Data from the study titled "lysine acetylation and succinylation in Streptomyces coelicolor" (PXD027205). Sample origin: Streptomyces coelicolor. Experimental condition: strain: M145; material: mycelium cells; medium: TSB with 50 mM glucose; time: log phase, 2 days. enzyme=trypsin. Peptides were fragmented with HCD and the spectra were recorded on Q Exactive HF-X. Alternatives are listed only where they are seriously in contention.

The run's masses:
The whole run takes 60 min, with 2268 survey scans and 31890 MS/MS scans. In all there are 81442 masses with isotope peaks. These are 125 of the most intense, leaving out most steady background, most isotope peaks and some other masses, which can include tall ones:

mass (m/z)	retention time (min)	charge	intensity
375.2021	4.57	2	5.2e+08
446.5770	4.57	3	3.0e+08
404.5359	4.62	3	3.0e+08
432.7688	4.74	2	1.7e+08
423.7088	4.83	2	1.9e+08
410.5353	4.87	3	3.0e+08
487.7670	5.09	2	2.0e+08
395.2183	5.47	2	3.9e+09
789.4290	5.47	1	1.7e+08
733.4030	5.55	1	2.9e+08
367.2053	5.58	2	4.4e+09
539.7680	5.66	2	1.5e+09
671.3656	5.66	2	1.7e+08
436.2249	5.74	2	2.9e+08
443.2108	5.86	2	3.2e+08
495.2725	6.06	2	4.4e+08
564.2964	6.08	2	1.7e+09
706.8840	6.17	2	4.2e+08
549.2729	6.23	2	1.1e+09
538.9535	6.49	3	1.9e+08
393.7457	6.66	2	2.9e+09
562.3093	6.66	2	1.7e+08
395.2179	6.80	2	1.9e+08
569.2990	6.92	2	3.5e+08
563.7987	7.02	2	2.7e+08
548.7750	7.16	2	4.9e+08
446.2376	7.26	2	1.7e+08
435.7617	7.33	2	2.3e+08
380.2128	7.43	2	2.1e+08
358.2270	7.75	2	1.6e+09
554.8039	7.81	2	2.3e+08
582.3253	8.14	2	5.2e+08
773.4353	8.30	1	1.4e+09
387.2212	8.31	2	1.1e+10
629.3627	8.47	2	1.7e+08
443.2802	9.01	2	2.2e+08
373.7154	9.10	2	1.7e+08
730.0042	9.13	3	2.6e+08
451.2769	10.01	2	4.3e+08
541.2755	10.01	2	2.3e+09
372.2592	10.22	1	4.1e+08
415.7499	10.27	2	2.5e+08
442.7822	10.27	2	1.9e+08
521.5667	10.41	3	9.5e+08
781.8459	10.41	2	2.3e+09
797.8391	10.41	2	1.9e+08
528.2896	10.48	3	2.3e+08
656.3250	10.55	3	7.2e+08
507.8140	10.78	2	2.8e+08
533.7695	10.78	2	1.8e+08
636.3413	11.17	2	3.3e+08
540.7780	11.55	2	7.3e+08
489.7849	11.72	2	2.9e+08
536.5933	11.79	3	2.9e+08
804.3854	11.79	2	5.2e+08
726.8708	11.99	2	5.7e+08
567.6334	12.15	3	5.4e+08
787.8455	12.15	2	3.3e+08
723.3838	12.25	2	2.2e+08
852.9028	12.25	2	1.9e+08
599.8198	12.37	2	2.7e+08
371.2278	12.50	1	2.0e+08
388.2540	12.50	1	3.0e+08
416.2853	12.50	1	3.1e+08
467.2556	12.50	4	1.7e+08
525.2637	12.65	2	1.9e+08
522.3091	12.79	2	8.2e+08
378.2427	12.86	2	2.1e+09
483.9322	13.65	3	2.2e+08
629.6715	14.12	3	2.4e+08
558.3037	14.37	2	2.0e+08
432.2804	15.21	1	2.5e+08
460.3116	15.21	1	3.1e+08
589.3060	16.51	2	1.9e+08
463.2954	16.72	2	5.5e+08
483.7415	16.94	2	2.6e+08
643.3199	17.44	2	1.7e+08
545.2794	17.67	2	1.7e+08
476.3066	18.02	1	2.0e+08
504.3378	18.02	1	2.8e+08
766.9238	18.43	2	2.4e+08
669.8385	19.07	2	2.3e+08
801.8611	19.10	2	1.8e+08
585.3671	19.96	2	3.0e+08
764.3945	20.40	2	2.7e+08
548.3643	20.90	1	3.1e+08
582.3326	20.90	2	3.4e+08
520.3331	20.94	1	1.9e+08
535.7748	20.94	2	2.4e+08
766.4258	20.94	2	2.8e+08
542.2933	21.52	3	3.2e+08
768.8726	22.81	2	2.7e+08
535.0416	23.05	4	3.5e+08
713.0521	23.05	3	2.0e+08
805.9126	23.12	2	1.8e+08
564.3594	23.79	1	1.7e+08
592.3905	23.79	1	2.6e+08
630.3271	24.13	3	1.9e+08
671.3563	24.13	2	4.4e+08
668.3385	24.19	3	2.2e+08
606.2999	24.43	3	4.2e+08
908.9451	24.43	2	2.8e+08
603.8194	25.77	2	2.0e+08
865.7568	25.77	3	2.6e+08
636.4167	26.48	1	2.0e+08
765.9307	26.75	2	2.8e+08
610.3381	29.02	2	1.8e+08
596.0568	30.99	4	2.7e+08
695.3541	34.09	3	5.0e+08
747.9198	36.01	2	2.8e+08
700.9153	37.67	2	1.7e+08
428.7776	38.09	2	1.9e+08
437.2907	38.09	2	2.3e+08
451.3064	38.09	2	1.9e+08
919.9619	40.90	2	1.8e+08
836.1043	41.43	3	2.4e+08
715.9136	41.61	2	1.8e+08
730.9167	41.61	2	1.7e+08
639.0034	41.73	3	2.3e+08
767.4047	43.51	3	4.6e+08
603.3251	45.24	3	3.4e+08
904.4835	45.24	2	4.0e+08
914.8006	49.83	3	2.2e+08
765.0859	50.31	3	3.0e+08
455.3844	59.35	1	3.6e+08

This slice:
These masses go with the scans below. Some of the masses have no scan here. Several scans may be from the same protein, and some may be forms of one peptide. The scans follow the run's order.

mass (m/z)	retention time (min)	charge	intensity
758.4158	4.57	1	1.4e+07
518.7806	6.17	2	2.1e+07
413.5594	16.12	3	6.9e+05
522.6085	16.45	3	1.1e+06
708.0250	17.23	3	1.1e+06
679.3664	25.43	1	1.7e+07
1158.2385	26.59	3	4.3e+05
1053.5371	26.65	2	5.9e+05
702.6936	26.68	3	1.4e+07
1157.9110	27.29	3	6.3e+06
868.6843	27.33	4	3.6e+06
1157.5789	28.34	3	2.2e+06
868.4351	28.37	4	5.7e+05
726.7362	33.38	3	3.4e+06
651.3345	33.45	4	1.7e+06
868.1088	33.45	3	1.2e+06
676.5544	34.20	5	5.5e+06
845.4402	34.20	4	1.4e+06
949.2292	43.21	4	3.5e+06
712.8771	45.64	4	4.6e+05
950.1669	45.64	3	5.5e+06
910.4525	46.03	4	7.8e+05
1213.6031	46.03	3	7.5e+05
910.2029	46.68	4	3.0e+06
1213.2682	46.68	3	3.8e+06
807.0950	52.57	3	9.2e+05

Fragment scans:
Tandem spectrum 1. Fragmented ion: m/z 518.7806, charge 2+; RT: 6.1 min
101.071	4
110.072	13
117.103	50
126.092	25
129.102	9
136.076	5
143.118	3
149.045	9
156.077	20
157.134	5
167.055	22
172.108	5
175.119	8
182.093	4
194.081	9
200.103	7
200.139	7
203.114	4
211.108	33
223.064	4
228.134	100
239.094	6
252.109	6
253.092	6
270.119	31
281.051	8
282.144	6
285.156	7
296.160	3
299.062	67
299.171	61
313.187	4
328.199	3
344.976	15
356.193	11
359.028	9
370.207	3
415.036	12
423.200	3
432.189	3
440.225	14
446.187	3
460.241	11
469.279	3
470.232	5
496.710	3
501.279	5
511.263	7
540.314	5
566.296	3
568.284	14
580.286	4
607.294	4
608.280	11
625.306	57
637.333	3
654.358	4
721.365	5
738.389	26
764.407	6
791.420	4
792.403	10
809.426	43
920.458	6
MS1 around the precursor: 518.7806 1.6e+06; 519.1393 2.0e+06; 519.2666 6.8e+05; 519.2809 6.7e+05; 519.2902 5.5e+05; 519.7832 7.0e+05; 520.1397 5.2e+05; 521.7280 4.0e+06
Sequence: VQALGGAK(+42.01)NH, probability 99%
Source protein: methylmalonate-semialdehyde dehydrogenase (CoA acylating) (msdA, Q9L1J1)
Annotation:
156.08,y1
270.12,y2
440.23,y3
511.26,y4
568.28,y5
625.31,y6
738.39,y7
809.43,y8
228.13,b2
299.17,b3
469.28,b5
252.11,y2-H2O
253.09,y2-NH3
423.20,y3-NH3
608.28,y6-NH3
721.37,y7-NH3
792.40,y8-NH3
920.46,y9-NH3
211.11,b2-NH3
282.14,b3-NH3
200.14,a2
172.11,int(QA-CO)
200.10,int(QA)
285.16,int(K(+42.01)N)
313.19,int(QAL)
356.19,int(AK(+42.01)N)
370.21,int(QALG)
101.07,imm Q
110.07,imm H
126.09,imm K(ac)-NH3
143.12,imm K(ac)

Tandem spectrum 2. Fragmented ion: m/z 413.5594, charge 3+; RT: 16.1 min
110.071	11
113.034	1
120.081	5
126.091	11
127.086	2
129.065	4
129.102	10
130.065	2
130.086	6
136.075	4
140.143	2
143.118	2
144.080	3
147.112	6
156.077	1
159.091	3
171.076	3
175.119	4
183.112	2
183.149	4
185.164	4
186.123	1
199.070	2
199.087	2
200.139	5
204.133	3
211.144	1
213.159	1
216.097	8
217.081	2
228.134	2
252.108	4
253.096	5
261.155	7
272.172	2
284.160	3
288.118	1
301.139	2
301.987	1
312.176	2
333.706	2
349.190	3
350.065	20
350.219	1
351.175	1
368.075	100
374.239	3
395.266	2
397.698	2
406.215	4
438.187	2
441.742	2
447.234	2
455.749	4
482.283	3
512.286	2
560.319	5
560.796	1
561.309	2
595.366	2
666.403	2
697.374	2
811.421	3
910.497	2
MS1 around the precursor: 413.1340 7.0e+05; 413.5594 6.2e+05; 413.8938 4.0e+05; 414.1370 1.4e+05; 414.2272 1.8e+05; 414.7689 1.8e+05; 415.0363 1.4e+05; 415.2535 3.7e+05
Sequence: TNIVNHWIGGK, probability 99%
Source protein: methylmalonate-semialdehyde dehydrogenase (CoA acylating) (msdA, Q9L1J1)
Annotation:
147.11,y1
204.13,y2
261.16,y3
374.24,y4
560.32,y5
697.37,y6
349.19,y6++
811.42,y7
406.22,y7++
910.50,y8
455.75,y8++
512.29,y9++
216.10,b2
129.10,y1-H2O
130.09,y1-NH3
186.12,y2-H2O
397.70,y7-NH3++
447.23,y8-NH3++
560.80,y10-NH3++
199.07,b2-NH3
228.13,int(IGG)
351.18,int(VNH)
438.19,int(NHW)
110.07,imm H
159.09,imm W

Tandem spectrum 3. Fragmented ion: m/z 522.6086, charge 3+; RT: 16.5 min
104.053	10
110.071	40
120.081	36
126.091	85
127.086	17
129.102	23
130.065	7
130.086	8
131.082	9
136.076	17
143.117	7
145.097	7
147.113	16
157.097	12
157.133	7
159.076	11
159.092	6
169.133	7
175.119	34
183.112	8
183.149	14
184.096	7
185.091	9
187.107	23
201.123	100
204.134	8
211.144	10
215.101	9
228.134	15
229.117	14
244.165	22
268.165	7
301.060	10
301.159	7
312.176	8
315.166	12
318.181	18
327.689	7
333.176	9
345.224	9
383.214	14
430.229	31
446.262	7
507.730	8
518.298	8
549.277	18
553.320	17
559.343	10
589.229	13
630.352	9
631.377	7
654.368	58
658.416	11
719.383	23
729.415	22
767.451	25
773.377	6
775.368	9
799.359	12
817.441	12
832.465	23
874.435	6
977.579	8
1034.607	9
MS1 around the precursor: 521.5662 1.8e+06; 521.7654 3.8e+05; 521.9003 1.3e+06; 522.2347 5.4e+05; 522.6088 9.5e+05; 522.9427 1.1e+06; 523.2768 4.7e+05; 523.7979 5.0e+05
Sequence: PSSEMGPLITK(+42.01)AHR, probability 99%
Source protein: methylmalonate-semialdehyde dehydrogenase (CoA acylating) (msdA, Q9L1J1)
Annotation:
175.12,y1
312.18,y2
383.21,y3
553.32,y4
654.37,y5
327.69,y5++
767.45,y6
977.58,y8
1034.61,y9
185.09,b2
589.23,b6
799.36,b8
157.10,a2
268.17,int(GPL)
104.05,imm M
110.07,imm H
126.09,imm K(ac)-NH3
143.12,imm K(ac)

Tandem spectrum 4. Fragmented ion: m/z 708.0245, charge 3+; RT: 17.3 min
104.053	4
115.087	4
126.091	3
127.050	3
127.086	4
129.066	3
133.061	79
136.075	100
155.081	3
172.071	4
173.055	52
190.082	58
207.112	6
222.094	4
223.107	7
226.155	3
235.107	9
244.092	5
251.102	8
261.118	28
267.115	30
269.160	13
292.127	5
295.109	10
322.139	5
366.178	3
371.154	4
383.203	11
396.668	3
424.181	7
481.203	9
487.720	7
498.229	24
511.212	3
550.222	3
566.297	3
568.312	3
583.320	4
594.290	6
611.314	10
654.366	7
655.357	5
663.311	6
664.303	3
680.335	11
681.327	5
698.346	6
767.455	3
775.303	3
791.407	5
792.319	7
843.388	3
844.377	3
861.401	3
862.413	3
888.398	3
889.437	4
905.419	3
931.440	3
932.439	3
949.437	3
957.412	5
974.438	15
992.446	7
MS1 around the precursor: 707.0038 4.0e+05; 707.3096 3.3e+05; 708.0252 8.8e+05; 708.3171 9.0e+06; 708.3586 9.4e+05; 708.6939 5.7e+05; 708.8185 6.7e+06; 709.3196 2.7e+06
Sequence: IGPGTDPSSEM(+15.99)GPLITK(+42.01)AHR, probability 60%; else none of these, probability 40%
Source protein: methylmalonate-semialdehyde dehydrogenase (CoA acylating) (msdA, Q9L1J1), if the peptide is right
Annotation:
654.37,y5
767.46,y6
791.41,y14++
104.05,imm M
126.09,imm K(ac)-NH3

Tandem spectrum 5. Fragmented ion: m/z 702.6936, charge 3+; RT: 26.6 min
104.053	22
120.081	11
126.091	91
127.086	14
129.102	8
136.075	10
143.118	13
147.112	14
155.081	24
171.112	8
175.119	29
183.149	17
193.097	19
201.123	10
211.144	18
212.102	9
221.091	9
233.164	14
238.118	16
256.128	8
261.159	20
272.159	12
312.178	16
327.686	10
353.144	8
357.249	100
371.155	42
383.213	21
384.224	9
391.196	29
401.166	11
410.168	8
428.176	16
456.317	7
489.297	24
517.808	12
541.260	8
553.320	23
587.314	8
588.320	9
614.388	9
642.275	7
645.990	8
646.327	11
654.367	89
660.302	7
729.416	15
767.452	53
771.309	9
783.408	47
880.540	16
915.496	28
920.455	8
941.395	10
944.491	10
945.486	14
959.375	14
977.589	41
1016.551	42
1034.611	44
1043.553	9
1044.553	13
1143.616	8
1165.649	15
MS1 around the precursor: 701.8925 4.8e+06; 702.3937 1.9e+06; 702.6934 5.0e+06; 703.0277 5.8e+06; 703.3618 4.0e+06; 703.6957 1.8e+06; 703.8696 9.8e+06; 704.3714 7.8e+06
Compared with scan 3, this peptide measures about 540.25 Da heavier. Recurring here: that scan's y2, y3, y4, y5, y5++, y6, y8 and y9.
Sequence: IGPGTDPSSEMGPLITK(+42.01)AHR, probability 99%
Source protein: methylmalonate-semialdehyde dehydrogenase (CoA acylating) (msdA, Q9L1J1)
Annotation:
175.12,y1
312.18,y2
383.21,y3
553.32,y4
654.37,y5
327.69,y5++
767.45,y6
880.54,y7
977.59,y8
489.30,y8++
1034.61,y9
517.81,y9++
1165.65,y10
783.41,y14++
645.99,y18+++
171.11,b2
541.26,b6
143.12,a2
212.10,int(GPG)
238.12,int(PGT-H2O)
256.13,int(PGT)
371.16,int(PGTD)
401.17,int(TDPS)
104.05,imm M
126.09,imm K(ac)-NH3
646.33,y18+++ 13C

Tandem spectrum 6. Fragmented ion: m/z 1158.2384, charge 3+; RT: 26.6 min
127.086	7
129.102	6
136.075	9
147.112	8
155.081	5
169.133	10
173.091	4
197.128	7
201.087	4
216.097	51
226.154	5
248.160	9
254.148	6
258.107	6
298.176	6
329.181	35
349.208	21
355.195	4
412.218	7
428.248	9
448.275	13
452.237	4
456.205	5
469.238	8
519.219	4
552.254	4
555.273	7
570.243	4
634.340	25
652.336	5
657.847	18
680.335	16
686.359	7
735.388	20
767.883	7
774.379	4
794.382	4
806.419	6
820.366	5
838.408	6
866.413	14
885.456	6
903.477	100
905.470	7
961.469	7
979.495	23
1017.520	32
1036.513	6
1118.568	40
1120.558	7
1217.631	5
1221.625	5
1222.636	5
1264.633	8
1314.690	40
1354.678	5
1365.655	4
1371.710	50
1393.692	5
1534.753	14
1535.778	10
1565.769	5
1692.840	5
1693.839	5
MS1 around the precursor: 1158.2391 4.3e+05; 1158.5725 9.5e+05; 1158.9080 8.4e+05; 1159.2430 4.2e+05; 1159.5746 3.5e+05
Sequence: TNIVN(+0.98)HWIGGK(+42.01)TAEGASGTYGPVTNPATGEVTTK picked at isotope +1, probability 90%
Source protein: methylmalonate-semialdehyde dehydrogenase (CoA acylating) (msdA, Q9L1J1)
Annotation:
147.11,y1
248.16,y2
349.21,y3
448.28,y4
634.34,y6
735.39,y7
806.42,y8
903.48,y9
452.24,y9++
1017.52,y10
1118.57,y11
1217.63,y12
1314.69,y13
657.85,y13++
1371.71,y14
686.36,y14++
1534.75,y15
767.88,y15++
216.10,b2
329.18,b3
428.25,b4
680.34,b6
866.41,b7
979.50,b8
1036.51,b9
1692.84,b16
129.10,y1-H2O
885.46,y9-H2O
1354.68,y14-NH3
774.38,b14-NH3++
838.41,b16-NH3++
652.34,a6
127.09,int(GP-CO)
155.08,int(GP)
169.13,int(PV-CO)
173.09,int(TA)
197.13,int(PV)
201.09,int(AE)
254.15,int(GPV)
258.11,int(AEG)
298.18,int(PVT)
355.20,int(GPVT)
412.22,int(PVTN)
456.21,int(PATGE)
552.25,int(N(+0.98)HWI)
555.27,int(PATGEV)
136.08,imm Y
1693.84,b16 13C

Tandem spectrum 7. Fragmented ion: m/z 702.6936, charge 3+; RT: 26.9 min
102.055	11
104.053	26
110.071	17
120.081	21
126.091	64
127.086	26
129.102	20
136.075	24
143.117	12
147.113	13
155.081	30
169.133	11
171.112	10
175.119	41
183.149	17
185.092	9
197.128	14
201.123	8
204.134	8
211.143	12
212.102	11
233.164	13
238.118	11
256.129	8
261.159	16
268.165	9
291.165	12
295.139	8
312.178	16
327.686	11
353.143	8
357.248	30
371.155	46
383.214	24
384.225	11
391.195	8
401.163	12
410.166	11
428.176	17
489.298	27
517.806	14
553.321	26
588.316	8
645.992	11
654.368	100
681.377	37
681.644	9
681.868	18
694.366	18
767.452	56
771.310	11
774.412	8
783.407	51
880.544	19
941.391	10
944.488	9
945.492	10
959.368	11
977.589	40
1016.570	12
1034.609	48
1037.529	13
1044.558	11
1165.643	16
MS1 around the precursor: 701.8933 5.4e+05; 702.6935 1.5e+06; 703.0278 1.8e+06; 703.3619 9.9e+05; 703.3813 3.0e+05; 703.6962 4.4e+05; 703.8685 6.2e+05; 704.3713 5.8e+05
The same precursor as scan 5 and at about the same time. The peaks in common include that scan's y7, y8, y8++, y9, y9++, y10, y14++ and y18+++.
Sequence: IGPGTDPSSEMGPLITK(+42.01)AHR, probability 99%
Source protein: methylmalonate-semialdehyde dehydrogenase (CoA acylating) (msdA, Q9L1J1)
Annotation:
175.12,y1
312.18,y2
383.21,y3
553.32,y4
654.37,y5
327.69,y5++
767.45,y6
384.23,y6++
880.54,y7
977.59,y8
489.30,y8++
1034.61,y9
517.81,y9++
1165.64,y10
783.41,y14++
645.99,y18+++
171.11,b2
268.17,b3
774.41,y14-H2O++
143.12,a2
127.09,int(GP-CO)
155.08,int(GP)
183.15,int(PL-CO)
185.09,int(PS)
211.14,int(PL)
212.10,int(GPG)
238.12,int(PGT-H2O)
256.13,int(PGT)
371.16,int(PGTD)
401.16,int(TDPS)
102.06,imm E
104.05,imm M
110.07,imm H
126.09,imm K(ac)-NH3

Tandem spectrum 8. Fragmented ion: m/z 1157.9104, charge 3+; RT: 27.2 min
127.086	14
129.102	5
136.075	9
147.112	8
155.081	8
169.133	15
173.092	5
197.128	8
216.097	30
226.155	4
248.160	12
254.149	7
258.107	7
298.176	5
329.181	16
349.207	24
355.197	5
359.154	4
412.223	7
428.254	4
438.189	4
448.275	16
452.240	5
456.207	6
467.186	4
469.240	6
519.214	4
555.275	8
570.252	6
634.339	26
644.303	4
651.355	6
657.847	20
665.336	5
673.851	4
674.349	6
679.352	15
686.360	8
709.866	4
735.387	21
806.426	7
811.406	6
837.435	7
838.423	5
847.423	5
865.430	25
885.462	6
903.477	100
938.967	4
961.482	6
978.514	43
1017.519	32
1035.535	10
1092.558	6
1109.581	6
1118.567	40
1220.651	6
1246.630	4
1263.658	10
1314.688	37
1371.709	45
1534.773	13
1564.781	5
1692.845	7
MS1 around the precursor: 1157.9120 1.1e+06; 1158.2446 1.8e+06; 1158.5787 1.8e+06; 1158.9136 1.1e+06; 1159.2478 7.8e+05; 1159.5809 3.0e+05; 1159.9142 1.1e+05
Sequence: TNIVNHWIGGK(+43.01)TAEGASGTYGPVTNPATGEVTTK, probability 90%
Source protein: methylmalonate-semialdehyde dehydrogenase (CoA acylating) (msdA, Q9L1J1)
Annotation:
147.11,y1
248.16,y2
349.21,y3
448.28,y4
634.34,y6
735.39,y7
806.43,y8
903.48,y9
452.24,y9++
1017.52,y10
1118.57,y11
1314.69,y13
657.85,y13++
1371.71,y14
686.36,y14++
1534.77,y15
216.10,b2
329.18,b3
428.25,b4
679.35,b6
865.43,b7
978.51,b8
1035.54,b9
1092.56,b10
1263.66,b11
1564.78,b14
811.41,b15++
1692.85,b16
129.10,y1-H2O
885.46,y9-H2O
847.42,b7-H2O
961.48,b8-NH3
1246.63,b11-NH3
673.85,b12-H2O++
674.35,b12-NH3++
709.87,b13-NH3++
651.36,a6
837.44,a7
127.09,int(GP-CO)
155.08,int(GP)
169.13,int(PV-CO)
173.09,int(TA)
197.13,int(PV)
254.15,int(GPV)
258.11,int(AEG)
298.18,int(PVT)
355.20,int(GPVT)
359.15,int(TAEG)
438.19,int(NHW)
456.21,int(PATGE)
555.28,int(PATGEV)
136.08,imm Y

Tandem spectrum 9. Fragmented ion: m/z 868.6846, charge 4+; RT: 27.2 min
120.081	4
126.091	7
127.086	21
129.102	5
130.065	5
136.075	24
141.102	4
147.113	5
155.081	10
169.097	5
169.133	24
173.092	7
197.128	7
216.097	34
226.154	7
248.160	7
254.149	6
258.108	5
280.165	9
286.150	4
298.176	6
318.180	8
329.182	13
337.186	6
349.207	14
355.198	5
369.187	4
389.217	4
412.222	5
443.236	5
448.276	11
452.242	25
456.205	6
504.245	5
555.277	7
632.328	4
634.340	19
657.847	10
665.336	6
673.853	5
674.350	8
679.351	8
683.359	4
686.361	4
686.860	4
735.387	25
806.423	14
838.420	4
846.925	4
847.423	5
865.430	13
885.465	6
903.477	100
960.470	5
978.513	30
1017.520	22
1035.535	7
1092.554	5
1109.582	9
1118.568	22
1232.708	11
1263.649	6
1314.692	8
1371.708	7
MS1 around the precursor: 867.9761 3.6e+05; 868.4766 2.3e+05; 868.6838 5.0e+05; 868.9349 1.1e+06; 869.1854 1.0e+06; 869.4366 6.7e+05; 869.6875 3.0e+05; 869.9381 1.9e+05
The same neutral mass as scan 8, at another charge and at about the same time. The peaks in common include that scan's y9, y9++, y10, y11, y13, y13++, y14 and y14++.
Sequence: TNIVNHWIGGK(+43.01)TAEGASGTYGPVTNPATGEVTTK, probability 90%
Source protein: methylmalonate-semialdehyde dehydrogenase (CoA acylating) (msdA, Q9L1J1)
Annotation:
147.11,y1
248.16,y2
349.21,y3
448.28,y4
634.34,y6
735.39,y7
806.42,y8
903.48,y9
452.24,y9++
1017.52,y10
1118.57,y11
1314.69,y13
657.85,y13++
1371.71,y14
686.36,y14++
216.10,b2
329.18,b3
679.35,b6
865.43,b7
978.51,b8
1035.54,b9
1092.55,b10
1263.65,b11
632.33,b11++
846.93,b16++
129.10,y1-H2O
885.47,y9-H2O
443.24,y9-H2O++
847.42,b7-H2O
673.85,b12-H2O++
960.47,b19-H2O++
127.09,int(GP-CO)
141.10,int(PA-CO)
155.08,int(GP)
169.10,int(PA)
169.13,int(PV-CO)
173.09,int(TA)
197.13,int(PV)
254.15,int(GPV)
258.11,int(AEG)
280.17,int(PVT-H2O)
286.15,int(GGK(+43.01))
298.18,int(PVT)
355.20,int(GPVT)
456.21,int(PATGE)
555.28,int(PATGEV)
136.08,imm Y
674.35,b12-H2O++ 13C
686.86,y14++ 13C

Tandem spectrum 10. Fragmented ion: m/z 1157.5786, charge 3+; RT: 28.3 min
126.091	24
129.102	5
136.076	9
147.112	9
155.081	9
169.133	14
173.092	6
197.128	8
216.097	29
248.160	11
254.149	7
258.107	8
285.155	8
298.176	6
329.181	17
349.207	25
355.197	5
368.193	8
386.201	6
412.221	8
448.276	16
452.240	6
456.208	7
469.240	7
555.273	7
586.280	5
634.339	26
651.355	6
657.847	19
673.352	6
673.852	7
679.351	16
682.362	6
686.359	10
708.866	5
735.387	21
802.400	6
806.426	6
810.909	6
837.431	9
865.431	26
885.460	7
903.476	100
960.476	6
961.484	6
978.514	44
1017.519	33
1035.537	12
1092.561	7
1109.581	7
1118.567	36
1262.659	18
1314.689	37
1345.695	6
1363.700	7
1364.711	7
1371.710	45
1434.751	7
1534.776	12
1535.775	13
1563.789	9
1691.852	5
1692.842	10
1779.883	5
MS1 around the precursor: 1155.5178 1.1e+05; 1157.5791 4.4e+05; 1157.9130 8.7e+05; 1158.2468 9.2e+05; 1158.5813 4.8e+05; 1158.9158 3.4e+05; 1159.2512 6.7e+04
Compared with scan 9, the neutral mass is about 1.00 Da lighter. The peaks in common include scan 9's y9, y9++, y10, y11, y13, y13++, y14 and y14++. Moved by the same mass: scan 9's b11 to 1262.66.
Sequence: TNIVNHWIGGK(+42.01)TAEGASGTYGPVTNPATGEVTTK, probability 99%
Source protein: methylmalonate-semialdehyde dehydrogenase (CoA acylating) (msdA, Q9L1J1)
Annotation:
147.11,y1
248.16,y2
349.21,y3
448.28,y4
634.34,y6
735.39,y7
368.19,y7++
806.43,y8
903.48,y9
452.24,y9++
1017.52,y10
1118.57,y11
1314.69,y13
657.85,y13++
1371.71,y14
686.36,y14++
1534.78,y15
1692.84,y17
1779.88,y18
216.10,b2
329.18,b3
679.35,b6
865.43,b7
978.51,b8
1035.54,b9
1092.56,b10
1262.66,b11
1363.70,b12
682.36,b12++
1434.75,b13
1563.79,b14
810.91,b15++
1691.85,b16
129.10,y1-H2O
885.46,y9-H2O
961.48,b8-NH3
1345.70,b12-H2O
673.35,b12-H2O++
673.85,b12-NH3++
708.87,b13-H2O++
802.40,b15-NH3++
651.36,a6
837.43,a7
155.08,int(GP)
169.13,int(PV-CO)
173.09,int(TA)
197.13,int(PV)
254.15,int(GPV)
258.11,int(AEG)
285.16,int(GGK(+42.01))
298.18,int(PVT)
355.20,int(GPVT)
386.20,int(GGK(+42.01)T)
412.22,int(PVTN)
456.21,int(PATGE)
555.27,int(PATGEV)
126.09,imm K(ac)-NH3
136.08,imm Y
1364.71,b12 13C
1535.78,y15 13C

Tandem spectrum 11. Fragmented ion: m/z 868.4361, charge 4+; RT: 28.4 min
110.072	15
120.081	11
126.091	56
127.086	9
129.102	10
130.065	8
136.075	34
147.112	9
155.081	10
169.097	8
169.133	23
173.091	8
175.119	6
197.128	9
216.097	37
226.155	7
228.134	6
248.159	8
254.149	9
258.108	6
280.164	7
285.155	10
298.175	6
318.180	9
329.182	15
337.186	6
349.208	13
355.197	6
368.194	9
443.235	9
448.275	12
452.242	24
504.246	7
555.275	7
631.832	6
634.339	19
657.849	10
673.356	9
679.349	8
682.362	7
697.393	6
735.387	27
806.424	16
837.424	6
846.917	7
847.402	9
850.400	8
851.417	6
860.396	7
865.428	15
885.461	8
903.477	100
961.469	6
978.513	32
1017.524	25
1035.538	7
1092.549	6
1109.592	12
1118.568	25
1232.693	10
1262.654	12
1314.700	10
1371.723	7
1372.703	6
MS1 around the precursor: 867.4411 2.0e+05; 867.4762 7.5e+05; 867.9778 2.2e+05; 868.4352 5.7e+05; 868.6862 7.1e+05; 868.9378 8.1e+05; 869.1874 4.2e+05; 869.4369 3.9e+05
Same neutral mass as scan 10, at another charge and at about the same time. The peaks in common include scan 10's y8, y9, y9++, y10, y11, y13, y13++ and y14.
Sequence: TNIVNHWIGGK(+42.01)TAEGASGTYGPVTNPATGEVTTK, probability 99%
Source protein: methylmalonate-semialdehyde dehydrogenase (CoA acylating) (msdA, Q9L1J1)
Annotation:
147.11,y1
248.16,y2
349.21,y3
448.28,y4
634.34,y6
735.39,y7
368.19,y7++
806.42,y8
903.48,y9
452.24,y9++
1017.52,y10
1118.57,y11
1314.70,y13
657.85,y13++
1371.72,y14
846.92,y17++
216.10,b2
329.18,b3
679.35,b6
865.43,b7
978.51,b8
1035.54,b9
1092.55,b10
1262.65,b11
631.83,b11++
682.36,b12++
129.10,y1-H2O
885.46,y9-H2O
443.24,y9-H2O++
673.36,b12-H2O++
837.42,b16-H2O++
127.09,int(GP-CO)
155.08,int(GP)
169.10,int(PA)
169.13,int(PV-CO)
173.09,int(TA)
197.13,int(PV)
228.13,int(NI)
254.15,int(GPV)
258.11,int(AEG)
280.16,int(PVT-H2O)
285.16,int(GGK(+42.01))
298.18,int(PVT)
355.20,int(GPVT)
555.28,int(PATGEV)
110.07,imm H
126.09,imm K(ac)-NH3
136.08,imm Y

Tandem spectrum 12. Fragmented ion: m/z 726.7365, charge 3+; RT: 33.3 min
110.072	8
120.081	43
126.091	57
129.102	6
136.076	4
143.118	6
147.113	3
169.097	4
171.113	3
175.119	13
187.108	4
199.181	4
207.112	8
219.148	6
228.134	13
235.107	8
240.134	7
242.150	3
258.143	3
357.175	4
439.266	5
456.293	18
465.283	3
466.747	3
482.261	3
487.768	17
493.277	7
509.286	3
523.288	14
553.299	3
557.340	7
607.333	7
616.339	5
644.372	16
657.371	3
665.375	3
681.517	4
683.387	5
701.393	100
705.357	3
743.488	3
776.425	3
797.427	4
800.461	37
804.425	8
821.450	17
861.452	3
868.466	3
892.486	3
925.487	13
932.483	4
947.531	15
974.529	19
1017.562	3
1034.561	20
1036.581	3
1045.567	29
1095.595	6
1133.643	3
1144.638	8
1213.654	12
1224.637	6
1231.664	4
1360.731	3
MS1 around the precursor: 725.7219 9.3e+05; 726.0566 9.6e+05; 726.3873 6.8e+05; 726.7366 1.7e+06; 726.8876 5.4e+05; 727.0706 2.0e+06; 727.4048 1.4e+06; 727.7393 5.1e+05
Sequence: LLEHPDVK(+42.01)AVSFVGSTPIAR, probability 99%
Source protein: methylmalonate-semialdehyde dehydrogenase (CoA acylating) (msdA, Q9L1J1)
Annotation:
175.12,y1
456.29,y4
557.34,y5
644.37,y6
701.39,y7
800.46,y8
947.53,y9
1034.56,y10
493.28,b4
705.36,b6
804.43,b7
974.53,b8
487.77,b8++
1045.57,b9
523.29,b9++
1144.64,b10
1231.66,b11
616.34,b11++
439.27,y4-NH3
683.39,y7-H2O
1213.65,b11-H2O
607.33,b11-H2O++
1360.73,b12-H2O
199.18,a2
465.28,a4
776.43,a7
169.10,int(VS-H2O)
171.11,int(AV)
187.11,int(VS)
207.11,int(SF-CO)
235.11,int(SF)
240.13,int(AVS-H2O)
242.15,int(K(+42.01)A)
258.14,int(AVS)
482.26,int(PDVK(+42.01))
553.30,int(PDVK(+42.01)A)
110.07,imm H
120.08,imm F
126.09,imm K(ac)-NH3
143.12,imm K(ac)

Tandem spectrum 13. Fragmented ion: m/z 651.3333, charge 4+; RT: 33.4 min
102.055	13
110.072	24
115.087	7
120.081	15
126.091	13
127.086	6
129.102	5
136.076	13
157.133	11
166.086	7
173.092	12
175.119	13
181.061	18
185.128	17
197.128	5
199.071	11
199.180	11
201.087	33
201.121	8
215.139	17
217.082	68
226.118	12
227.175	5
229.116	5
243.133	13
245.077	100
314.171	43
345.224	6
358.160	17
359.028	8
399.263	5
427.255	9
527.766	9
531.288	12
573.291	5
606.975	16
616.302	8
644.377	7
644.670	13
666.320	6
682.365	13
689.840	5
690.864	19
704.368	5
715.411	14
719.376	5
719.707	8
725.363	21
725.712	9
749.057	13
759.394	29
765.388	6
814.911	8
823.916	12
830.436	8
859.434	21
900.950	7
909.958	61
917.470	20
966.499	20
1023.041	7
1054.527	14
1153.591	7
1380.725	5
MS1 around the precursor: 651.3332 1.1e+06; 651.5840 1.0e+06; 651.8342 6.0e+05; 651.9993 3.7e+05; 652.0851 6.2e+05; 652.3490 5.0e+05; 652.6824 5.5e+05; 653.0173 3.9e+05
Sequence: DEIAELITAEHGK(+42.01)VHSDALGEVAR, probability 99%
Source protein: methylmalonate-semialdehyde dehydrogenase (CoA acylating) (msdA, Q9L1J1)
Annotation:
175.12,y1
345.22,y3
531.29,y5
644.38,y6
715.41,y7
830.44,y8
917.47,y9
1054.53,y10
527.77,y10++
1153.59,y11
1380.73,y13
690.86,y13++
759.39,y14++
823.92,y15++
859.43,y16++
573.29,y16+++
909.96,y17++
606.98,y17+++
966.50,y18++
644.67,y18+++
1023.04,y19++
682.37,y19+++
749.06,y21+++
245.08,b2
358.16,b3
725.36,b13++
814.91,y15-H2O++
900.95,y17-H2O++
217.08,a2
157.13,int(IA-CO)
173.09,int(TA)
185.13,int(IA)
197.13,int(IT-H2O)
199.18,int(LI-CO)
201.09,int(AE)
201.12,int(EV-CO)
215.14,int(IT)
227.18,int(LI)
229.12,int(EV)
243.13,int(EI)
314.17,int(EIA)
427.26,int(IAEL)
102.06,imm E
110.07,imm H
126.09,imm K(ac)-NH3

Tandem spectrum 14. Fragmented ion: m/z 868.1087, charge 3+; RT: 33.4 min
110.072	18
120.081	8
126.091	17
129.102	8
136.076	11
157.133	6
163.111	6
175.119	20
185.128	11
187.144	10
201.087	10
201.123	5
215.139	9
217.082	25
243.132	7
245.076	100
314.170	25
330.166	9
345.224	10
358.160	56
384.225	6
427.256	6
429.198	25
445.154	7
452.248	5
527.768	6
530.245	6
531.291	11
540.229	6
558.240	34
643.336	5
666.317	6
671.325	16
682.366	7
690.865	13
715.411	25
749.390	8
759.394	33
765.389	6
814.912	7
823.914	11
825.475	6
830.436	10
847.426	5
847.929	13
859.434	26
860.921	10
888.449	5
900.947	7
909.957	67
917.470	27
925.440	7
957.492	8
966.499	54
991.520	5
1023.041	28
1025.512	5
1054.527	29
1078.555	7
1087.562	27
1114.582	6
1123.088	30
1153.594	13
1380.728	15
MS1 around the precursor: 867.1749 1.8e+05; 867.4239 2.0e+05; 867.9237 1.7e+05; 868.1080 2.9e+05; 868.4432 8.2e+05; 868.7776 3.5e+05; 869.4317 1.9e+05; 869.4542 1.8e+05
The same neutral mass as scan 13, in a different charge state and at about the same time. Shared peaks include that scan's y13, y13++, y14++, y15++, y16++, y17++, y18++ and y19++.
Sequence: DEIAELITAEHGK(+42.01)VHSDALGEVAR, probability 99%
Source protein: methylmalonate-semialdehyde dehydrogenase (CoA acylating) (msdA, Q9L1J1)
Annotation:
175.12,y1
345.22,y3
531.29,y5
715.41,y7
830.44,y8
917.47,y9
1054.53,y10
527.77,y10++
1153.59,y11
1380.73,y13
690.87,y13++
759.39,y14++
823.91,y15++
859.43,y16++
909.96,y17++
966.50,y18++
1023.04,y19++
1087.56,y20++
1123.09,y21++
245.08,b2
358.16,b3
429.20,b4
558.24,b5
671.33,b6
814.91,y15-H2O++
900.95,y17-H2O++
957.49,y18-H2O++
1078.56,y20-H2O++
540.23,b5-H2O
217.08,a2
330.17,a3
530.25,a5
157.13,int(IA-CO)
185.13,int(IA)
187.14,int(IT-CO)
201.09,int(AE)
215.14,int(IT)
243.13,int(EI)
314.17,int(EIA)
427.26,int(IAEL)
110.07,imm H
126.09,imm K(ac)-NH3

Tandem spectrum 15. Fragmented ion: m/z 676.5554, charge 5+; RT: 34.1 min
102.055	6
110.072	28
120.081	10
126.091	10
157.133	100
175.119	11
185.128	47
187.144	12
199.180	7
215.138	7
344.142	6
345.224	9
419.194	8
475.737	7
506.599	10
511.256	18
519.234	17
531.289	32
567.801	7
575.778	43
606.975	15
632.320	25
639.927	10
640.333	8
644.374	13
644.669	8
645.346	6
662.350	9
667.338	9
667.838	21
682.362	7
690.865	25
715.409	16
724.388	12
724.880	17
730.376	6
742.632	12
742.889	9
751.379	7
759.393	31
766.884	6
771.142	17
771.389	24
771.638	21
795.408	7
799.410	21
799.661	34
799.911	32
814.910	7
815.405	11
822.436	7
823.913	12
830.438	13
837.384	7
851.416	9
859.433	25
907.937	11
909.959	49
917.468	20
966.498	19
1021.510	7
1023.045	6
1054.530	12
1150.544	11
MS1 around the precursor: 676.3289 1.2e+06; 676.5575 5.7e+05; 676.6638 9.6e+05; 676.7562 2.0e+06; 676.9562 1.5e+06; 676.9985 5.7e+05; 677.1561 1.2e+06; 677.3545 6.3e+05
Against scan 14, the neutral mass is about 776.44 Da heavier. Recurring here: that scan's y10, y13++, y14++, y15++, y16++, y17++, y18++ and y19++. Moved by the same mass: that scan's b2 to 1021.51 (b9 here).
Sequence: ALLDAHRDEIAELITAEHGK(+42.01)VHSDALGEVAR, probability 99%
Source protein: methylmalonate-semialdehyde dehydrogenase (CoA acylating) (msdA, Q9L1J1)
Annotation:
175.12,y1
345.22,y3
531.29,y5
644.37,y6
715.41,y7
830.44,y8
917.47,y9
1054.53,y10
662.35,y12++
690.87,y13++
759.39,y14++
506.60,y14+++
823.91,y15++
859.43,y16++
909.96,y17++
606.98,y17+++
966.50,y18++
644.67,y18+++
1023.05,y19++
682.36,y19+++
185.13,b2
1021.51,b9
511.26,b9++
567.80,b10++
667.84,b12++
814.91,y15-H2O++
815.41,y15-NH3++
822.44,b15-H2O++
157.13,a2
187.14,int(IT-CO)
215.14,int(IT)
102.06,imm E
110.07,imm H
126.09,imm K(ac)-NH3

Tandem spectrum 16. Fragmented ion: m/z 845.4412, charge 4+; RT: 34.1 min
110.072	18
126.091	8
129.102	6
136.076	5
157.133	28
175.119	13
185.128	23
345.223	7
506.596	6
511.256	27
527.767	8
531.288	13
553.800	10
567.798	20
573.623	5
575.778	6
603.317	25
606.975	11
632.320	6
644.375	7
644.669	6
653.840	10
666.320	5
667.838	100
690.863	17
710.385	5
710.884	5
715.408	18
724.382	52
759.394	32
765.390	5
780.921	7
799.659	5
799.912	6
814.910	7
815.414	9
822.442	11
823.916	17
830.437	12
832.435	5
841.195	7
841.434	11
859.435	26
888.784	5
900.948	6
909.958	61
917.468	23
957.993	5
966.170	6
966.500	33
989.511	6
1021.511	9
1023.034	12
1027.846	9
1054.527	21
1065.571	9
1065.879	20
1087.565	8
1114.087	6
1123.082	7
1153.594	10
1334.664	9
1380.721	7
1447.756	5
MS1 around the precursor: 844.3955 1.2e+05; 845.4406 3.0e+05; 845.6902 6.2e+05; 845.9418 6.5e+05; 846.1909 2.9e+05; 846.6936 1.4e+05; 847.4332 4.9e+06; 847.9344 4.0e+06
The same neutral mass as scan 15, in a different charge state and at about the same time. Shared peaks include scan 15's y14+++, y15++, y16++, y17++, y17+++, y18++, y18+++ and y19++.
Sequence: ALLDAHRDEIAELITAEHGK(+42.01)VHSDALGEVAR, probability 99%
Source protein: methylmalonate-semialdehyde dehydrogenase (CoA acylating) (msdA, Q9L1J1)
Annotation:
175.12,y1
345.22,y3
531.29,y5
644.38,y6
715.41,y7
830.44,y8
917.47,y9
1054.53,y10
527.77,y10++
1153.59,y11
1380.72,y13
690.86,y13++
759.39,y14++
506.60,y14+++
823.92,y15++
859.44,y16++
909.96,y17++
606.98,y17+++
966.50,y18++
644.67,y18+++
1023.03,y19++
1087.57,y20++
1123.08,y21++
989.51,y27+++
1027.85,y28+++
185.13,b2
1021.51,b9
511.26,b9++
567.80,b10++
603.32,b11++
1334.66,b12
667.84,b12++
1447.76,b13
724.38,b13++
780.92,b14++
888.78,b24+++
653.84,y12-NH3++
814.91,y15-H2O++
900.95,y17-H2O++
957.99,y18-NH3++
822.44,b15-H2O++
157.13,a2
110.07,imm H
126.09,imm K(ac)-NH3
815.41,y15-H2O++ 13C

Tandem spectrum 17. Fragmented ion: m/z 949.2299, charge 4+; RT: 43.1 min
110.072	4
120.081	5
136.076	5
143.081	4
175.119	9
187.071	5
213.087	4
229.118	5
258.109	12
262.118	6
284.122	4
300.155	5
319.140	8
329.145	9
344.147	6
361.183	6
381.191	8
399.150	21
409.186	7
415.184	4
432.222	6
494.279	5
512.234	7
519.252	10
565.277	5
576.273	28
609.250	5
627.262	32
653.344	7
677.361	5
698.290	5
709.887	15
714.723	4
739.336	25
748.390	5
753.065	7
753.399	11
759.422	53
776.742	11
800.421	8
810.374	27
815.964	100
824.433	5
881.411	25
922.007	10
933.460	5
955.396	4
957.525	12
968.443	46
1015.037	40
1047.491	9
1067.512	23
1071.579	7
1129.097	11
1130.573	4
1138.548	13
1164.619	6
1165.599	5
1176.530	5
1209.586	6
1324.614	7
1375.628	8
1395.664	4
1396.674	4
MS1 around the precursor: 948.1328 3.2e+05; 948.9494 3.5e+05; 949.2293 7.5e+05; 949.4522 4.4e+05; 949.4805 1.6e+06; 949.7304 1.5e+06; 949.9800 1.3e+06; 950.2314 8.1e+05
Sequence: RVQALGGAK(+42.01)NHMLVLPDADLDAAADAAVSAAYGSAGER, probability 99%
Source protein: methylmalonate-semialdehyde dehydrogenase (CoA acylating) (msdA, Q9L1J1)
Annotation:
175.12,y1
361.18,y3
432.22,y4
519.25,y5
576.27,y6
739.34,y7
810.37,y8
881.41,y9
968.44,y10
1067.51,y11
1138.55,y12
1209.59,y13
1324.61,y14
653.34,b12++
709.89,b13++
759.42,b14++
815.96,b15++
922.01,b17++
957.53,b18++
1015.04,b19++
1071.58,b20++
714.72,b20+++
1129.10,b21++
753.07,b21+++
1164.62,b22++
776.74,b22+++
800.42,b23+++
120.08,b2-NH3++
143.08,int(AA)
187.07,int(DA)
213.09,int(PD)
229.12,int(DL)
258.11,int(DAA)
284.12,int(PDA)
300.16,int(ADL)
329.15,int(DAAA)
344.15,int(DLD)
399.15,int(PDAD)
415.18,int(DADL)
512.23,int(PDADL)
627.26,int(PDADLD)
110.07,imm H
136.08,imm Y
753.40,b21+++ 13C

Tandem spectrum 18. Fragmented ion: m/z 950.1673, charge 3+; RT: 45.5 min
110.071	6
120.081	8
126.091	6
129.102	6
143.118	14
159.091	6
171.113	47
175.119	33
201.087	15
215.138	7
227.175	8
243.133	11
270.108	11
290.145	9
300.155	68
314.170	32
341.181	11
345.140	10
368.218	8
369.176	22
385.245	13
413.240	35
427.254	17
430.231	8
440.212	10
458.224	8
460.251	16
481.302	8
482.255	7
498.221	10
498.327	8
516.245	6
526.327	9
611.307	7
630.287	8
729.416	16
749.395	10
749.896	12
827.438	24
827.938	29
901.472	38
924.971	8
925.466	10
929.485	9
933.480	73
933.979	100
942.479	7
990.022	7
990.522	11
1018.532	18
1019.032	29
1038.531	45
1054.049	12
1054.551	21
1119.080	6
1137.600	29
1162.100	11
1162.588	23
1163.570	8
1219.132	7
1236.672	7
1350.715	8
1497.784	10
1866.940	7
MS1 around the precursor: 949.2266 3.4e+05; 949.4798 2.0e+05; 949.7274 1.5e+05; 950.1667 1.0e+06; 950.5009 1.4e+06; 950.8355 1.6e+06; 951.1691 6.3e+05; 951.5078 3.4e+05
Sequence: VAELLSEAGLPDGVFNVVHGDK(+42.01)VAVDR, probability 99%
Source protein: methylmalonate-semialdehyde dehydrogenase (CoA acylating) (msdA, Q9L1J1)
Annotation:
175.12,y1
290.15,y2
460.25,y4
901.47,y8
1038.53,y9
1137.60,y10
1236.67,y11
1350.72,y12
1497.78,y13
749.40,y13++
827.44,y15++
933.48,y17++
990.02,y18++
1018.53,y19++
1054.05,y20++
171.11,b2
300.16,b3
413.24,b4
526.33,b5
924.97,y17-NH3++
143.12,a2
385.25,a4
498.33,a5
201.09,int(AE)
215.14,int(EL-CO)
227.18,int(LL)
243.13,int(EL)
270.11,int(PDG)
314.17,int(AEL)
345.14,int(SEAG)
369.18,int(PDGV)
427.25,int(AELL)
516.25,int(PDGVF)
630.29,int(PDGVFN)
110.07,imm H
120.08,imm F
126.09,imm K(ac)-NH3
749.90,y13++ 13C
827.94,y15++ 13C
925.47,y17-NH3++ 13C
933.98,y17++ 13C
990.52,y18++ 13C
1019.03,y19++ 13C
1054.55,y20++ 13C

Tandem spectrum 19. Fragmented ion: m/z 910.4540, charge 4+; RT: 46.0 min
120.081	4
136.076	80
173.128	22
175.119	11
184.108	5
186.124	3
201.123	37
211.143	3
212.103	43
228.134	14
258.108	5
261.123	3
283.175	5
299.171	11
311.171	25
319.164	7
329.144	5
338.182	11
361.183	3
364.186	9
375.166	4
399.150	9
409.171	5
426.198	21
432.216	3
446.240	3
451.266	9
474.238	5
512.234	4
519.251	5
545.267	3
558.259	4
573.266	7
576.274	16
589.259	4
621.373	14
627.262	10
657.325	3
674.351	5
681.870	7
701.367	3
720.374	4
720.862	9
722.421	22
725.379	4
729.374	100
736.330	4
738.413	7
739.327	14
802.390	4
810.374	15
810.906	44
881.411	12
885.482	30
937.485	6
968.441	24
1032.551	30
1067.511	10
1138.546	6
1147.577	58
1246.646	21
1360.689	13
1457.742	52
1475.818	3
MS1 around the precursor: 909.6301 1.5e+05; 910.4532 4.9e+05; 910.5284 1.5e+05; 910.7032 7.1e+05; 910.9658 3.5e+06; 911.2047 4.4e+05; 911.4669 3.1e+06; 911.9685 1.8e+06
Sequence: VQALGGAK(+43.01)NHMLVLPDADLDAAADAAVSAAYGSAGER, probability 35%; else none of these, probability 65%
Source protein: methylmalonate-semialdehyde dehydrogenase (CoA acylating) (msdA, Q9L1J1), if the peptide is right
Annotation:
175.12,y1
361.18,y3
432.22,y4
519.25,y5
576.27,y6
810.37,y8
881.41,y9
968.44,y10
1067.51,y11
1138.55,y12
228.13,b2
299.17,b3
681.87,b13++
1475.82,b14
738.41,b14++
937.49,b18++
701.37,b20+++
558.26,y6-H2O
451.27,b5-H2O
1246.65,b12-NH3
258.11,int(DAA)
329.14,int(DAAA)
399.15,int(PDAD)
512.23,int(PDADL)
627.26,int(PDADLD)
136.08,imm Y

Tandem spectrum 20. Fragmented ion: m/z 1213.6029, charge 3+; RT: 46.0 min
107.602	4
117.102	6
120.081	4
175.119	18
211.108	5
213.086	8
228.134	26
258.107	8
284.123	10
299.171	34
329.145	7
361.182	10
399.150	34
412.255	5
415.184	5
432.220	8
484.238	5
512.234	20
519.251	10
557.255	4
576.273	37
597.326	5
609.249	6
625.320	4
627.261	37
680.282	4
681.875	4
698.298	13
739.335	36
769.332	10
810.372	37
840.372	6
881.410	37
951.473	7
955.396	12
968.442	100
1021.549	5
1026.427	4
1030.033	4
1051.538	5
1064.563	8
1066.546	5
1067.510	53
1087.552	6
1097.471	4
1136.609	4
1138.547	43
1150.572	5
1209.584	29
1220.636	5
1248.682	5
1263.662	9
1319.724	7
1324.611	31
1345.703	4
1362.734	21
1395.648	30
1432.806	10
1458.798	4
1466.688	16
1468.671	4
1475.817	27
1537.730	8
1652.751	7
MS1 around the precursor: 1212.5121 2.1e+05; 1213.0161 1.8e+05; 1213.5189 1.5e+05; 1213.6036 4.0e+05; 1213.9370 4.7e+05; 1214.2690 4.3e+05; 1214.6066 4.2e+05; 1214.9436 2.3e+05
Against scan 17, the neutral mass is about 155.10 Da lighter. Recurring here: that scan's y7, y8, y9, y10, y11, y12, y13 and y14. Moved by the same mass, divided by the ion's charge: scan 17's b14++ to 681.88 (b13++ here), b21++ to 1051.54 (b20++ here).
Sequence: VQALGGAK(+43.01)NHMLVLPDADLDAAADAAVSAAYGSAGER, probability 90%
Source protein: methylmalonate-semialdehyde dehydrogenase (CoA acylating) (msdA, Q9L1J1)
Annotation:
175.12,y1
361.18,y3
432.22,y4
519.25,y5
576.27,y6
739.34,y7
810.37,y8
881.41,y9
968.44,y10
1067.51,y11
1138.55,y12
1209.58,y13
1324.61,y14
1395.65,y15
1466.69,y16
1537.73,y17
1652.75,y18
228.13,b2
299.17,b3
412.26,b4
1150.57,b11
1263.66,b12
1362.73,b13
681.88,b13++
1475.82,b14
1051.54,b20++
211.11,b2-NH3
1345.70,b13-NH3
1458.80,b14-NH3
213.09,int(PD)
258.11,int(DAA)
284.12,int(PDA)
329.15,int(DAAA)
399.15,int(PDAD)
415.18,int(DADL)
512.23,int(PDADL)
627.26,int(PDADLD)

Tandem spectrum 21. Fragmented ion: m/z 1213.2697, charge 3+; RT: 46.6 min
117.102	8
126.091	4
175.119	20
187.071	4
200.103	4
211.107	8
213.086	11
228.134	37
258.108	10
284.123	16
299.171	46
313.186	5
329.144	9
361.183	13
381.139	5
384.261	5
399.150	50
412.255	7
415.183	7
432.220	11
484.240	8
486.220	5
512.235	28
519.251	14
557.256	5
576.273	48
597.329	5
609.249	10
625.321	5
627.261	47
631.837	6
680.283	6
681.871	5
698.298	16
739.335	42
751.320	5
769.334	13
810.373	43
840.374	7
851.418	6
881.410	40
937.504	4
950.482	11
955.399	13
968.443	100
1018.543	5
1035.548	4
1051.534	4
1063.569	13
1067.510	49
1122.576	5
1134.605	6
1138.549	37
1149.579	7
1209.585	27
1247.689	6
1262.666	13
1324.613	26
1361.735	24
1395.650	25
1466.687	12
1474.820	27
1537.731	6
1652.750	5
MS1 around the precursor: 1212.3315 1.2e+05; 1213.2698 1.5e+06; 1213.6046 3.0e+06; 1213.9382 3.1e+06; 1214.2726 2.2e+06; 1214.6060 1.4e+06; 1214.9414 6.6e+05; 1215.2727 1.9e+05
Relative to scan 17, this peptide measures about 156.10 Da lighter. Shared peaks include that scan's y7, y8, y9, y10, y11, y12, y13 and y14. Moved by the same mass, divided by the ion's charge: that scan's b13++ to 631.84 (b12++ here).
Sequence: VQALGGAK(+42.01)NHMLVLPDADLDAAADAAVSAAYGSAGER, probability 99%
Source protein: methylmalonate-semialdehyde dehydrogenase (CoA acylating) (msdA, Q9L1J1)
Annotation:
175.12,y1
361.18,y3
432.22,y4
519.25,y5
576.27,y6
739.34,y7
810.37,y8
881.41,y9
968.44,y10
1067.51,y11
1138.55,y12
1209.59,y13
1324.61,y14
1395.65,y15
1466.69,y16
1537.73,y17
1652.75,y18
228.13,b2
299.17,b3
412.26,b4
597.33,b7
1018.54,b10
1149.58,b11
1262.67,b12
631.84,b12++
1361.74,b13
1474.82,b14
211.11,b2-NH3
384.26,a4
187.07,int(DA)
200.10,int(QA)
213.09,int(PD)
258.11,int(DAA)
284.12,int(PDA)
313.19,int(QAL)
329.14,int(DAAA)
399.15,int(PDAD)
415.18,int(DADL)
512.24,int(PDADL)
627.26,int(PDADLD)
126.09,imm K(ac)-NH3

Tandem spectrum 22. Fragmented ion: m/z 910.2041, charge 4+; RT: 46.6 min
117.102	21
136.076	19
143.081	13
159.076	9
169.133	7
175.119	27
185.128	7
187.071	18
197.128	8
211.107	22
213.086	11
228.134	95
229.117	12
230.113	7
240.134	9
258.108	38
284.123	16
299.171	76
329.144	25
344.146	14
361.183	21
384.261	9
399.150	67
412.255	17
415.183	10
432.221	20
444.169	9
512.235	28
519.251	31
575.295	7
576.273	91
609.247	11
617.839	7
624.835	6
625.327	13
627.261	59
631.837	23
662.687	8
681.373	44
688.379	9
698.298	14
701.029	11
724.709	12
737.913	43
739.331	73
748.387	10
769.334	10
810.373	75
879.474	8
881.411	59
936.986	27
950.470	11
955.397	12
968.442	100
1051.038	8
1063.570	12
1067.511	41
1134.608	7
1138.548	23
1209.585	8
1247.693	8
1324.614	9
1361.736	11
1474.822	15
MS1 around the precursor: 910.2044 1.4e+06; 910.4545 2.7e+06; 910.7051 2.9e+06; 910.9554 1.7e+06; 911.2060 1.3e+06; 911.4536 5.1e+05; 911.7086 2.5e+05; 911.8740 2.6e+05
The same neutral mass as scan 21, in a different charge state and at about the same time. Shared peaks include scan 21's y7, y8, y9, y10, y11, y12, y13 and y14.
Sequence: VQALGGAK(+42.01)NHMLVLPDADLDAAADAAVSAAYGSAGER, probability 99%
Source protein: methylmalonate-semialdehyde dehydrogenase (CoA acylating) (msdA, Q9L1J1)
Annotation:
175.12,y1
361.18,y3
432.22,y4
519.25,y5
576.27,y6
739.33,y7
810.37,y8
881.41,y9
968.44,y10
1067.51,y11
1138.55,y12
1209.59,y13
1324.61,y14
228.13,b2
299.17,b3
412.26,b4
575.30,b11++
631.84,b12++
1361.74,b13
681.37,b13++
1474.82,b14
737.91,b14++
879.47,b17++
936.99,b18++
662.69,b19+++
1051.04,b20++
701.03,b20+++
724.71,b21+++
748.39,b22+++
211.11,b2-NH3
384.26,a4
143.08,int(AA)
159.08,int(SA)
185.13,int(AL)
187.07,int(DA)
213.09,int(PD)
229.12,int(DL)
230.11,int(SAA)
258.11,int(DAA)
284.12,int(PDA)
329.14,int(DAAA)
344.15,int(DLD)
399.15,int(PDAD)
415.18,int(DADL)
512.24,int(PDADL)
627.26,int(PDADLD)
136.08,imm Y

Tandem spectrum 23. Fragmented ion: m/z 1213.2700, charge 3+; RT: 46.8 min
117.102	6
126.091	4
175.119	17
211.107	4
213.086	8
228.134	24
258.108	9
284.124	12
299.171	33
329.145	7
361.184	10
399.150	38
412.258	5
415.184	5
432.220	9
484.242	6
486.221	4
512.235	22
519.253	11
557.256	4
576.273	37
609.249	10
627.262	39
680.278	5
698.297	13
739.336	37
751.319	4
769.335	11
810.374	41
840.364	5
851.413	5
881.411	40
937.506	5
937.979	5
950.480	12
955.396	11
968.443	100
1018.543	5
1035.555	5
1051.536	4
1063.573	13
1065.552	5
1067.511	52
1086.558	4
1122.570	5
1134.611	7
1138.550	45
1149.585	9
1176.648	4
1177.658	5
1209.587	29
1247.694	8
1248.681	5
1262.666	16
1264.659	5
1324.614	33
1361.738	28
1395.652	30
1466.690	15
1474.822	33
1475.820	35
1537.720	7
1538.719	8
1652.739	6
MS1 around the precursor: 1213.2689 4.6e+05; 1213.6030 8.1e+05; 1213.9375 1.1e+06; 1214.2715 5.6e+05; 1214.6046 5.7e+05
Same neutral mass as scan 22, at another charge and at about the same time. Shared peaks include that scan's y7, y8, y9, y10, y11, y12, y13 and y14.
Sequence: VQALGGAK(+42.01)NHMLVLPDADLDAAADAAVSAAYGSAGER, probability 99%
Source protein: methylmalonate-semialdehyde dehydrogenase (CoA acylating) (msdA, Q9L1J1)
Annotation:
175.12,y1
361.18,y3
432.22,y4
519.25,y5
576.27,y6
739.34,y7
810.37,y8
881.41,y9
968.44,y10
1067.51,y11
1138.55,y12
1209.59,y13
1324.61,y14
1395.65,y15
1466.69,y16
1537.72,y17
1652.74,y18
228.13,b2
299.17,b3
412.26,b4
1018.54,b10
1149.59,b11
1262.67,b12
1361.74,b13
1474.82,b14
1086.56,b21++
211.11,b2-NH3
213.09,int(PD)
258.11,int(DAA)
284.12,int(PDA)
329.15,int(DAAA)
399.15,int(PDAD)
415.18,int(DADL)
512.24,int(PDADL)
627.26,int(PDADLD)
126.09,imm K(ac)-NH3
1475.82,b14 13C
1538.72,y17 13C

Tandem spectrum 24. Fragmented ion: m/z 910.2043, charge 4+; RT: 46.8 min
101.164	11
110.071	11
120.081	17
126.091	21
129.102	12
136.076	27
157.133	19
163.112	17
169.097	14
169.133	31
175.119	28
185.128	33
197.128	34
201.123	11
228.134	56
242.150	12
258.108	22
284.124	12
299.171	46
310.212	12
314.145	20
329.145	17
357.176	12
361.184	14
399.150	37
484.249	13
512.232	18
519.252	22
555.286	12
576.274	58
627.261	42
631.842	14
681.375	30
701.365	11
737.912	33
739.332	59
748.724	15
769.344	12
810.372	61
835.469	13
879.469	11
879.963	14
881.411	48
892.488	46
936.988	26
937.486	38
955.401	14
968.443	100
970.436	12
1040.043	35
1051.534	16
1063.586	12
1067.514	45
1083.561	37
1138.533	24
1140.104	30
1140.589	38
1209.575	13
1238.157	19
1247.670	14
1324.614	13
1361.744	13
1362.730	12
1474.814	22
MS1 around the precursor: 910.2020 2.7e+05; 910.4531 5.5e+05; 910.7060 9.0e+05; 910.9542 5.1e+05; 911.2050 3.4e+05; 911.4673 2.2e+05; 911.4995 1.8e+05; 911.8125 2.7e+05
Same neutral mass as scan 23, at another charge and at about the same time. The peaks in common include that scan's y7, y8, y9, y10, y11, y12, y13 and y14.
Sequence: VQALGGAK(+42.01)NHMLVLPDADLDAAADAAVSAAYGSAGER, probability 99%
Source protein: methylmalonate-semialdehyde dehydrogenase (CoA acylating) (msdA, Q9L1J1)
Annotation:
175.12,y1
361.18,y3
519.25,y5
576.27,y6
739.33,y7
810.37,y8
881.41,y9
968.44,y10
1067.51,y11
1138.53,y12
1209.58,y13
1324.61,y14
228.13,b2
299.17,b3
631.84,b12++
1361.74,b13
681.38,b13++
1474.81,b14
737.91,b14++
879.47,b17++
936.99,b18++
157.13,int(AL-CO)
185.13,int(AL)
242.15,int(AK(+42.01))
258.11,int(DAA)
284.12,int(PDA)
310.21,int(VLP)
329.15,int(DAAA)
357.18,int(DAAV)
399.15,int(PDAD)
512.23,int(PDADL)
627.26,int(PDADLD)
110.07,imm H
126.09,imm K(ac)-NH3
136.08,imm Y
879.96,b17++ 13C
937.49,b18++ 13C

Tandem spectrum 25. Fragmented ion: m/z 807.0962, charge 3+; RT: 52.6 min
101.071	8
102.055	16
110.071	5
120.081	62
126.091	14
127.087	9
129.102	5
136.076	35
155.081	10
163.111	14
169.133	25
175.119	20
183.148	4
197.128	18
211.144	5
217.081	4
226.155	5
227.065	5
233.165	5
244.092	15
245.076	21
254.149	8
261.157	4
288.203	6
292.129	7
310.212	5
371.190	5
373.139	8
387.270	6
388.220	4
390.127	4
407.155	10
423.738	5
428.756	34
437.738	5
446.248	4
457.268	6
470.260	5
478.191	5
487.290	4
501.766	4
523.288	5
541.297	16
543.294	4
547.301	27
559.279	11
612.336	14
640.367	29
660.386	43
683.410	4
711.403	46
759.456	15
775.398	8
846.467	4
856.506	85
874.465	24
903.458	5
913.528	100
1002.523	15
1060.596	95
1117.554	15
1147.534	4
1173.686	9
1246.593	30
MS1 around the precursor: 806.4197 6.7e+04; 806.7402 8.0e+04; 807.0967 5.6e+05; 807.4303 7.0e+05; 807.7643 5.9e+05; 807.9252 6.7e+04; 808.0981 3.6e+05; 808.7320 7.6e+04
Sequence: VPTTAK(+42.01)AYQDEIFGPVLC(+57.02)VLR, probability 95%
Source protein: methylmalonate-semialdehyde dehydrogenase (CoA acylating) (msdA, Q9L1J1)
Annotation:
175.12,y1
288.20,y2
387.27,y3
547.30,y4
660.39,y5
759.46,y6
856.51,y7
428.76,y7++
913.53,y8
457.27,y8++
1060.60,y9
1173.69,y10
197.13,b2
470.26,b5
640.37,b6
711.40,b7
874.47,b8
437.74,b8++
1002.52,b9
501.77,b9++
1117.55,b10
559.28,b10++
1246.59,b11
169.13,a2
683.41,a7
846.47,a8
127.09,int(GP-CO)
155.08,int(GP)
217.08,int(DE-CO)
227.07,int(DE-H2O)
233.17,int(IF-CO)
244.09,int(QD)
245.08,int(DE)
254.15,int(GPV)
261.16,int(IF)
292.13,int(YQ)
310.21,int(PVL)
371.19,int(PTTA)
407.16,int(YQD)
478.19,int(AYQD)
541.30,int(PTTAK(+42.01))
612.34,int(PTTAK(+42.01)A)
101.07,imm Q
102.06,imm E
120.08,imm F
126.09,imm K(ac)-NH3
136.08,imm Y

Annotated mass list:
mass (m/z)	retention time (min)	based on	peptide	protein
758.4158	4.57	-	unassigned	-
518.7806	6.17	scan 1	VQALGGAK(+42.01)NH	msdA
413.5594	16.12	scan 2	TNIVNHWIGGK	msdA
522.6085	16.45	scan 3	PSSEMGPLITK(+42.01)AHR	msdA
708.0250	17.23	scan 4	IGPGTDPSSEM(+15.99)GPLITK(+42.01)AHR (uncertain)	msdA, if the peptide is right
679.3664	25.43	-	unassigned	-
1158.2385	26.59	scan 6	TNIVN(+0.98)HWIGGK(+42.01)TAEGASGTYGPVTNPATGEVTTK picked at isotope +1	msdA
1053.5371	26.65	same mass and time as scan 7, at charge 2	IGPGTDPSSEMGPLITK(+42.01)AHR	msdA
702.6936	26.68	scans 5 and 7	IGPGTDPSSEMGPLITK(+42.01)AHR	msdA
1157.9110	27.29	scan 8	TNIVNHWIGGK(+43.01)TAEGASGTYGPVTNPATGEVTTK	msdA
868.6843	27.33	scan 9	TNIVNHWIGGK(+43.01)TAEGASGTYGPVTNPATGEVTTK	msdA
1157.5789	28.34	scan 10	TNIVNHWIGGK(+42.01)TAEGASGTYGPVTNPATGEVTTK	msdA
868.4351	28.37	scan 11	TNIVNHWIGGK(+42.01)TAEGASGTYGPVTNPATGEVTTK	msdA
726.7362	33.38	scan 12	LLEHPDVK(+42.01)AVSFVGSTPIAR	msdA
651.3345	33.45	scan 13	DEIAELITAEHGK(+42.01)VHSDALGEVAR	msdA
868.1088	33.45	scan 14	DEIAELITAEHGK(+42.01)VHSDALGEVAR	msdA
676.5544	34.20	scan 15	ALLDAHRDEIAELITAEHGK(+42.01)VHSDALGEVAR	msdA
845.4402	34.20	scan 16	ALLDAHRDEIAELITAEHGK(+42.01)VHSDALGEVAR	msdA
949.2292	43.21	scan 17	RVQALGGAK(+42.01)NHMLVLPDADLDAAADAAVSAAYGSAGER	msdA
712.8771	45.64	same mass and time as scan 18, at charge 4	VAELLSEAGLPDGVFNVVHGDK(+42.01)VAVDR	msdA
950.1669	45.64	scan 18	VAELLSEAGLPDGVFNVVHGDK(+42.01)VAVDR	msdA
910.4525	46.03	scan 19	VQALGGAK(+43.01)NHMLVLPDADLDAAADAAVSAAYGSAGER (only a guess)	msdA, if the peptide is right
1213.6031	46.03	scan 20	VQALGGAK(+43.01)NHMLVLPDADLDAAADAAVSAAYGSAGER	msdA
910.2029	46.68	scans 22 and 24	VQALGGAK(+42.01)NHMLVLPDADLDAAADAAVSAAYGSAGER	msdA
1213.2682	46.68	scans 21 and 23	VQALGGAK(+42.01)NHMLVLPDADLDAAADAAVSAAYGSAGER	msdA
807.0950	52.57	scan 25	VPTTAK(+42.01)AYQDEIFGPVLC(+57.02)VLR	msdA

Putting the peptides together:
- Scans 1, 2, 3, 5, 6, 7, 8, 9, 10, 11, 12, 13, 14, 15, 16, 17, 18, 20, 21, 22, 23, 24 and 25: 12 peptides of methylmalonate-semialdehyde dehydrogenase (CoA acylating) (msdA, Q9L1J1). These scans cover residues 2-35, 75-105, 186-232, 244-281, 311-330 and 373-393 of its 500 residues. Scans 4 and 19 may belong here too.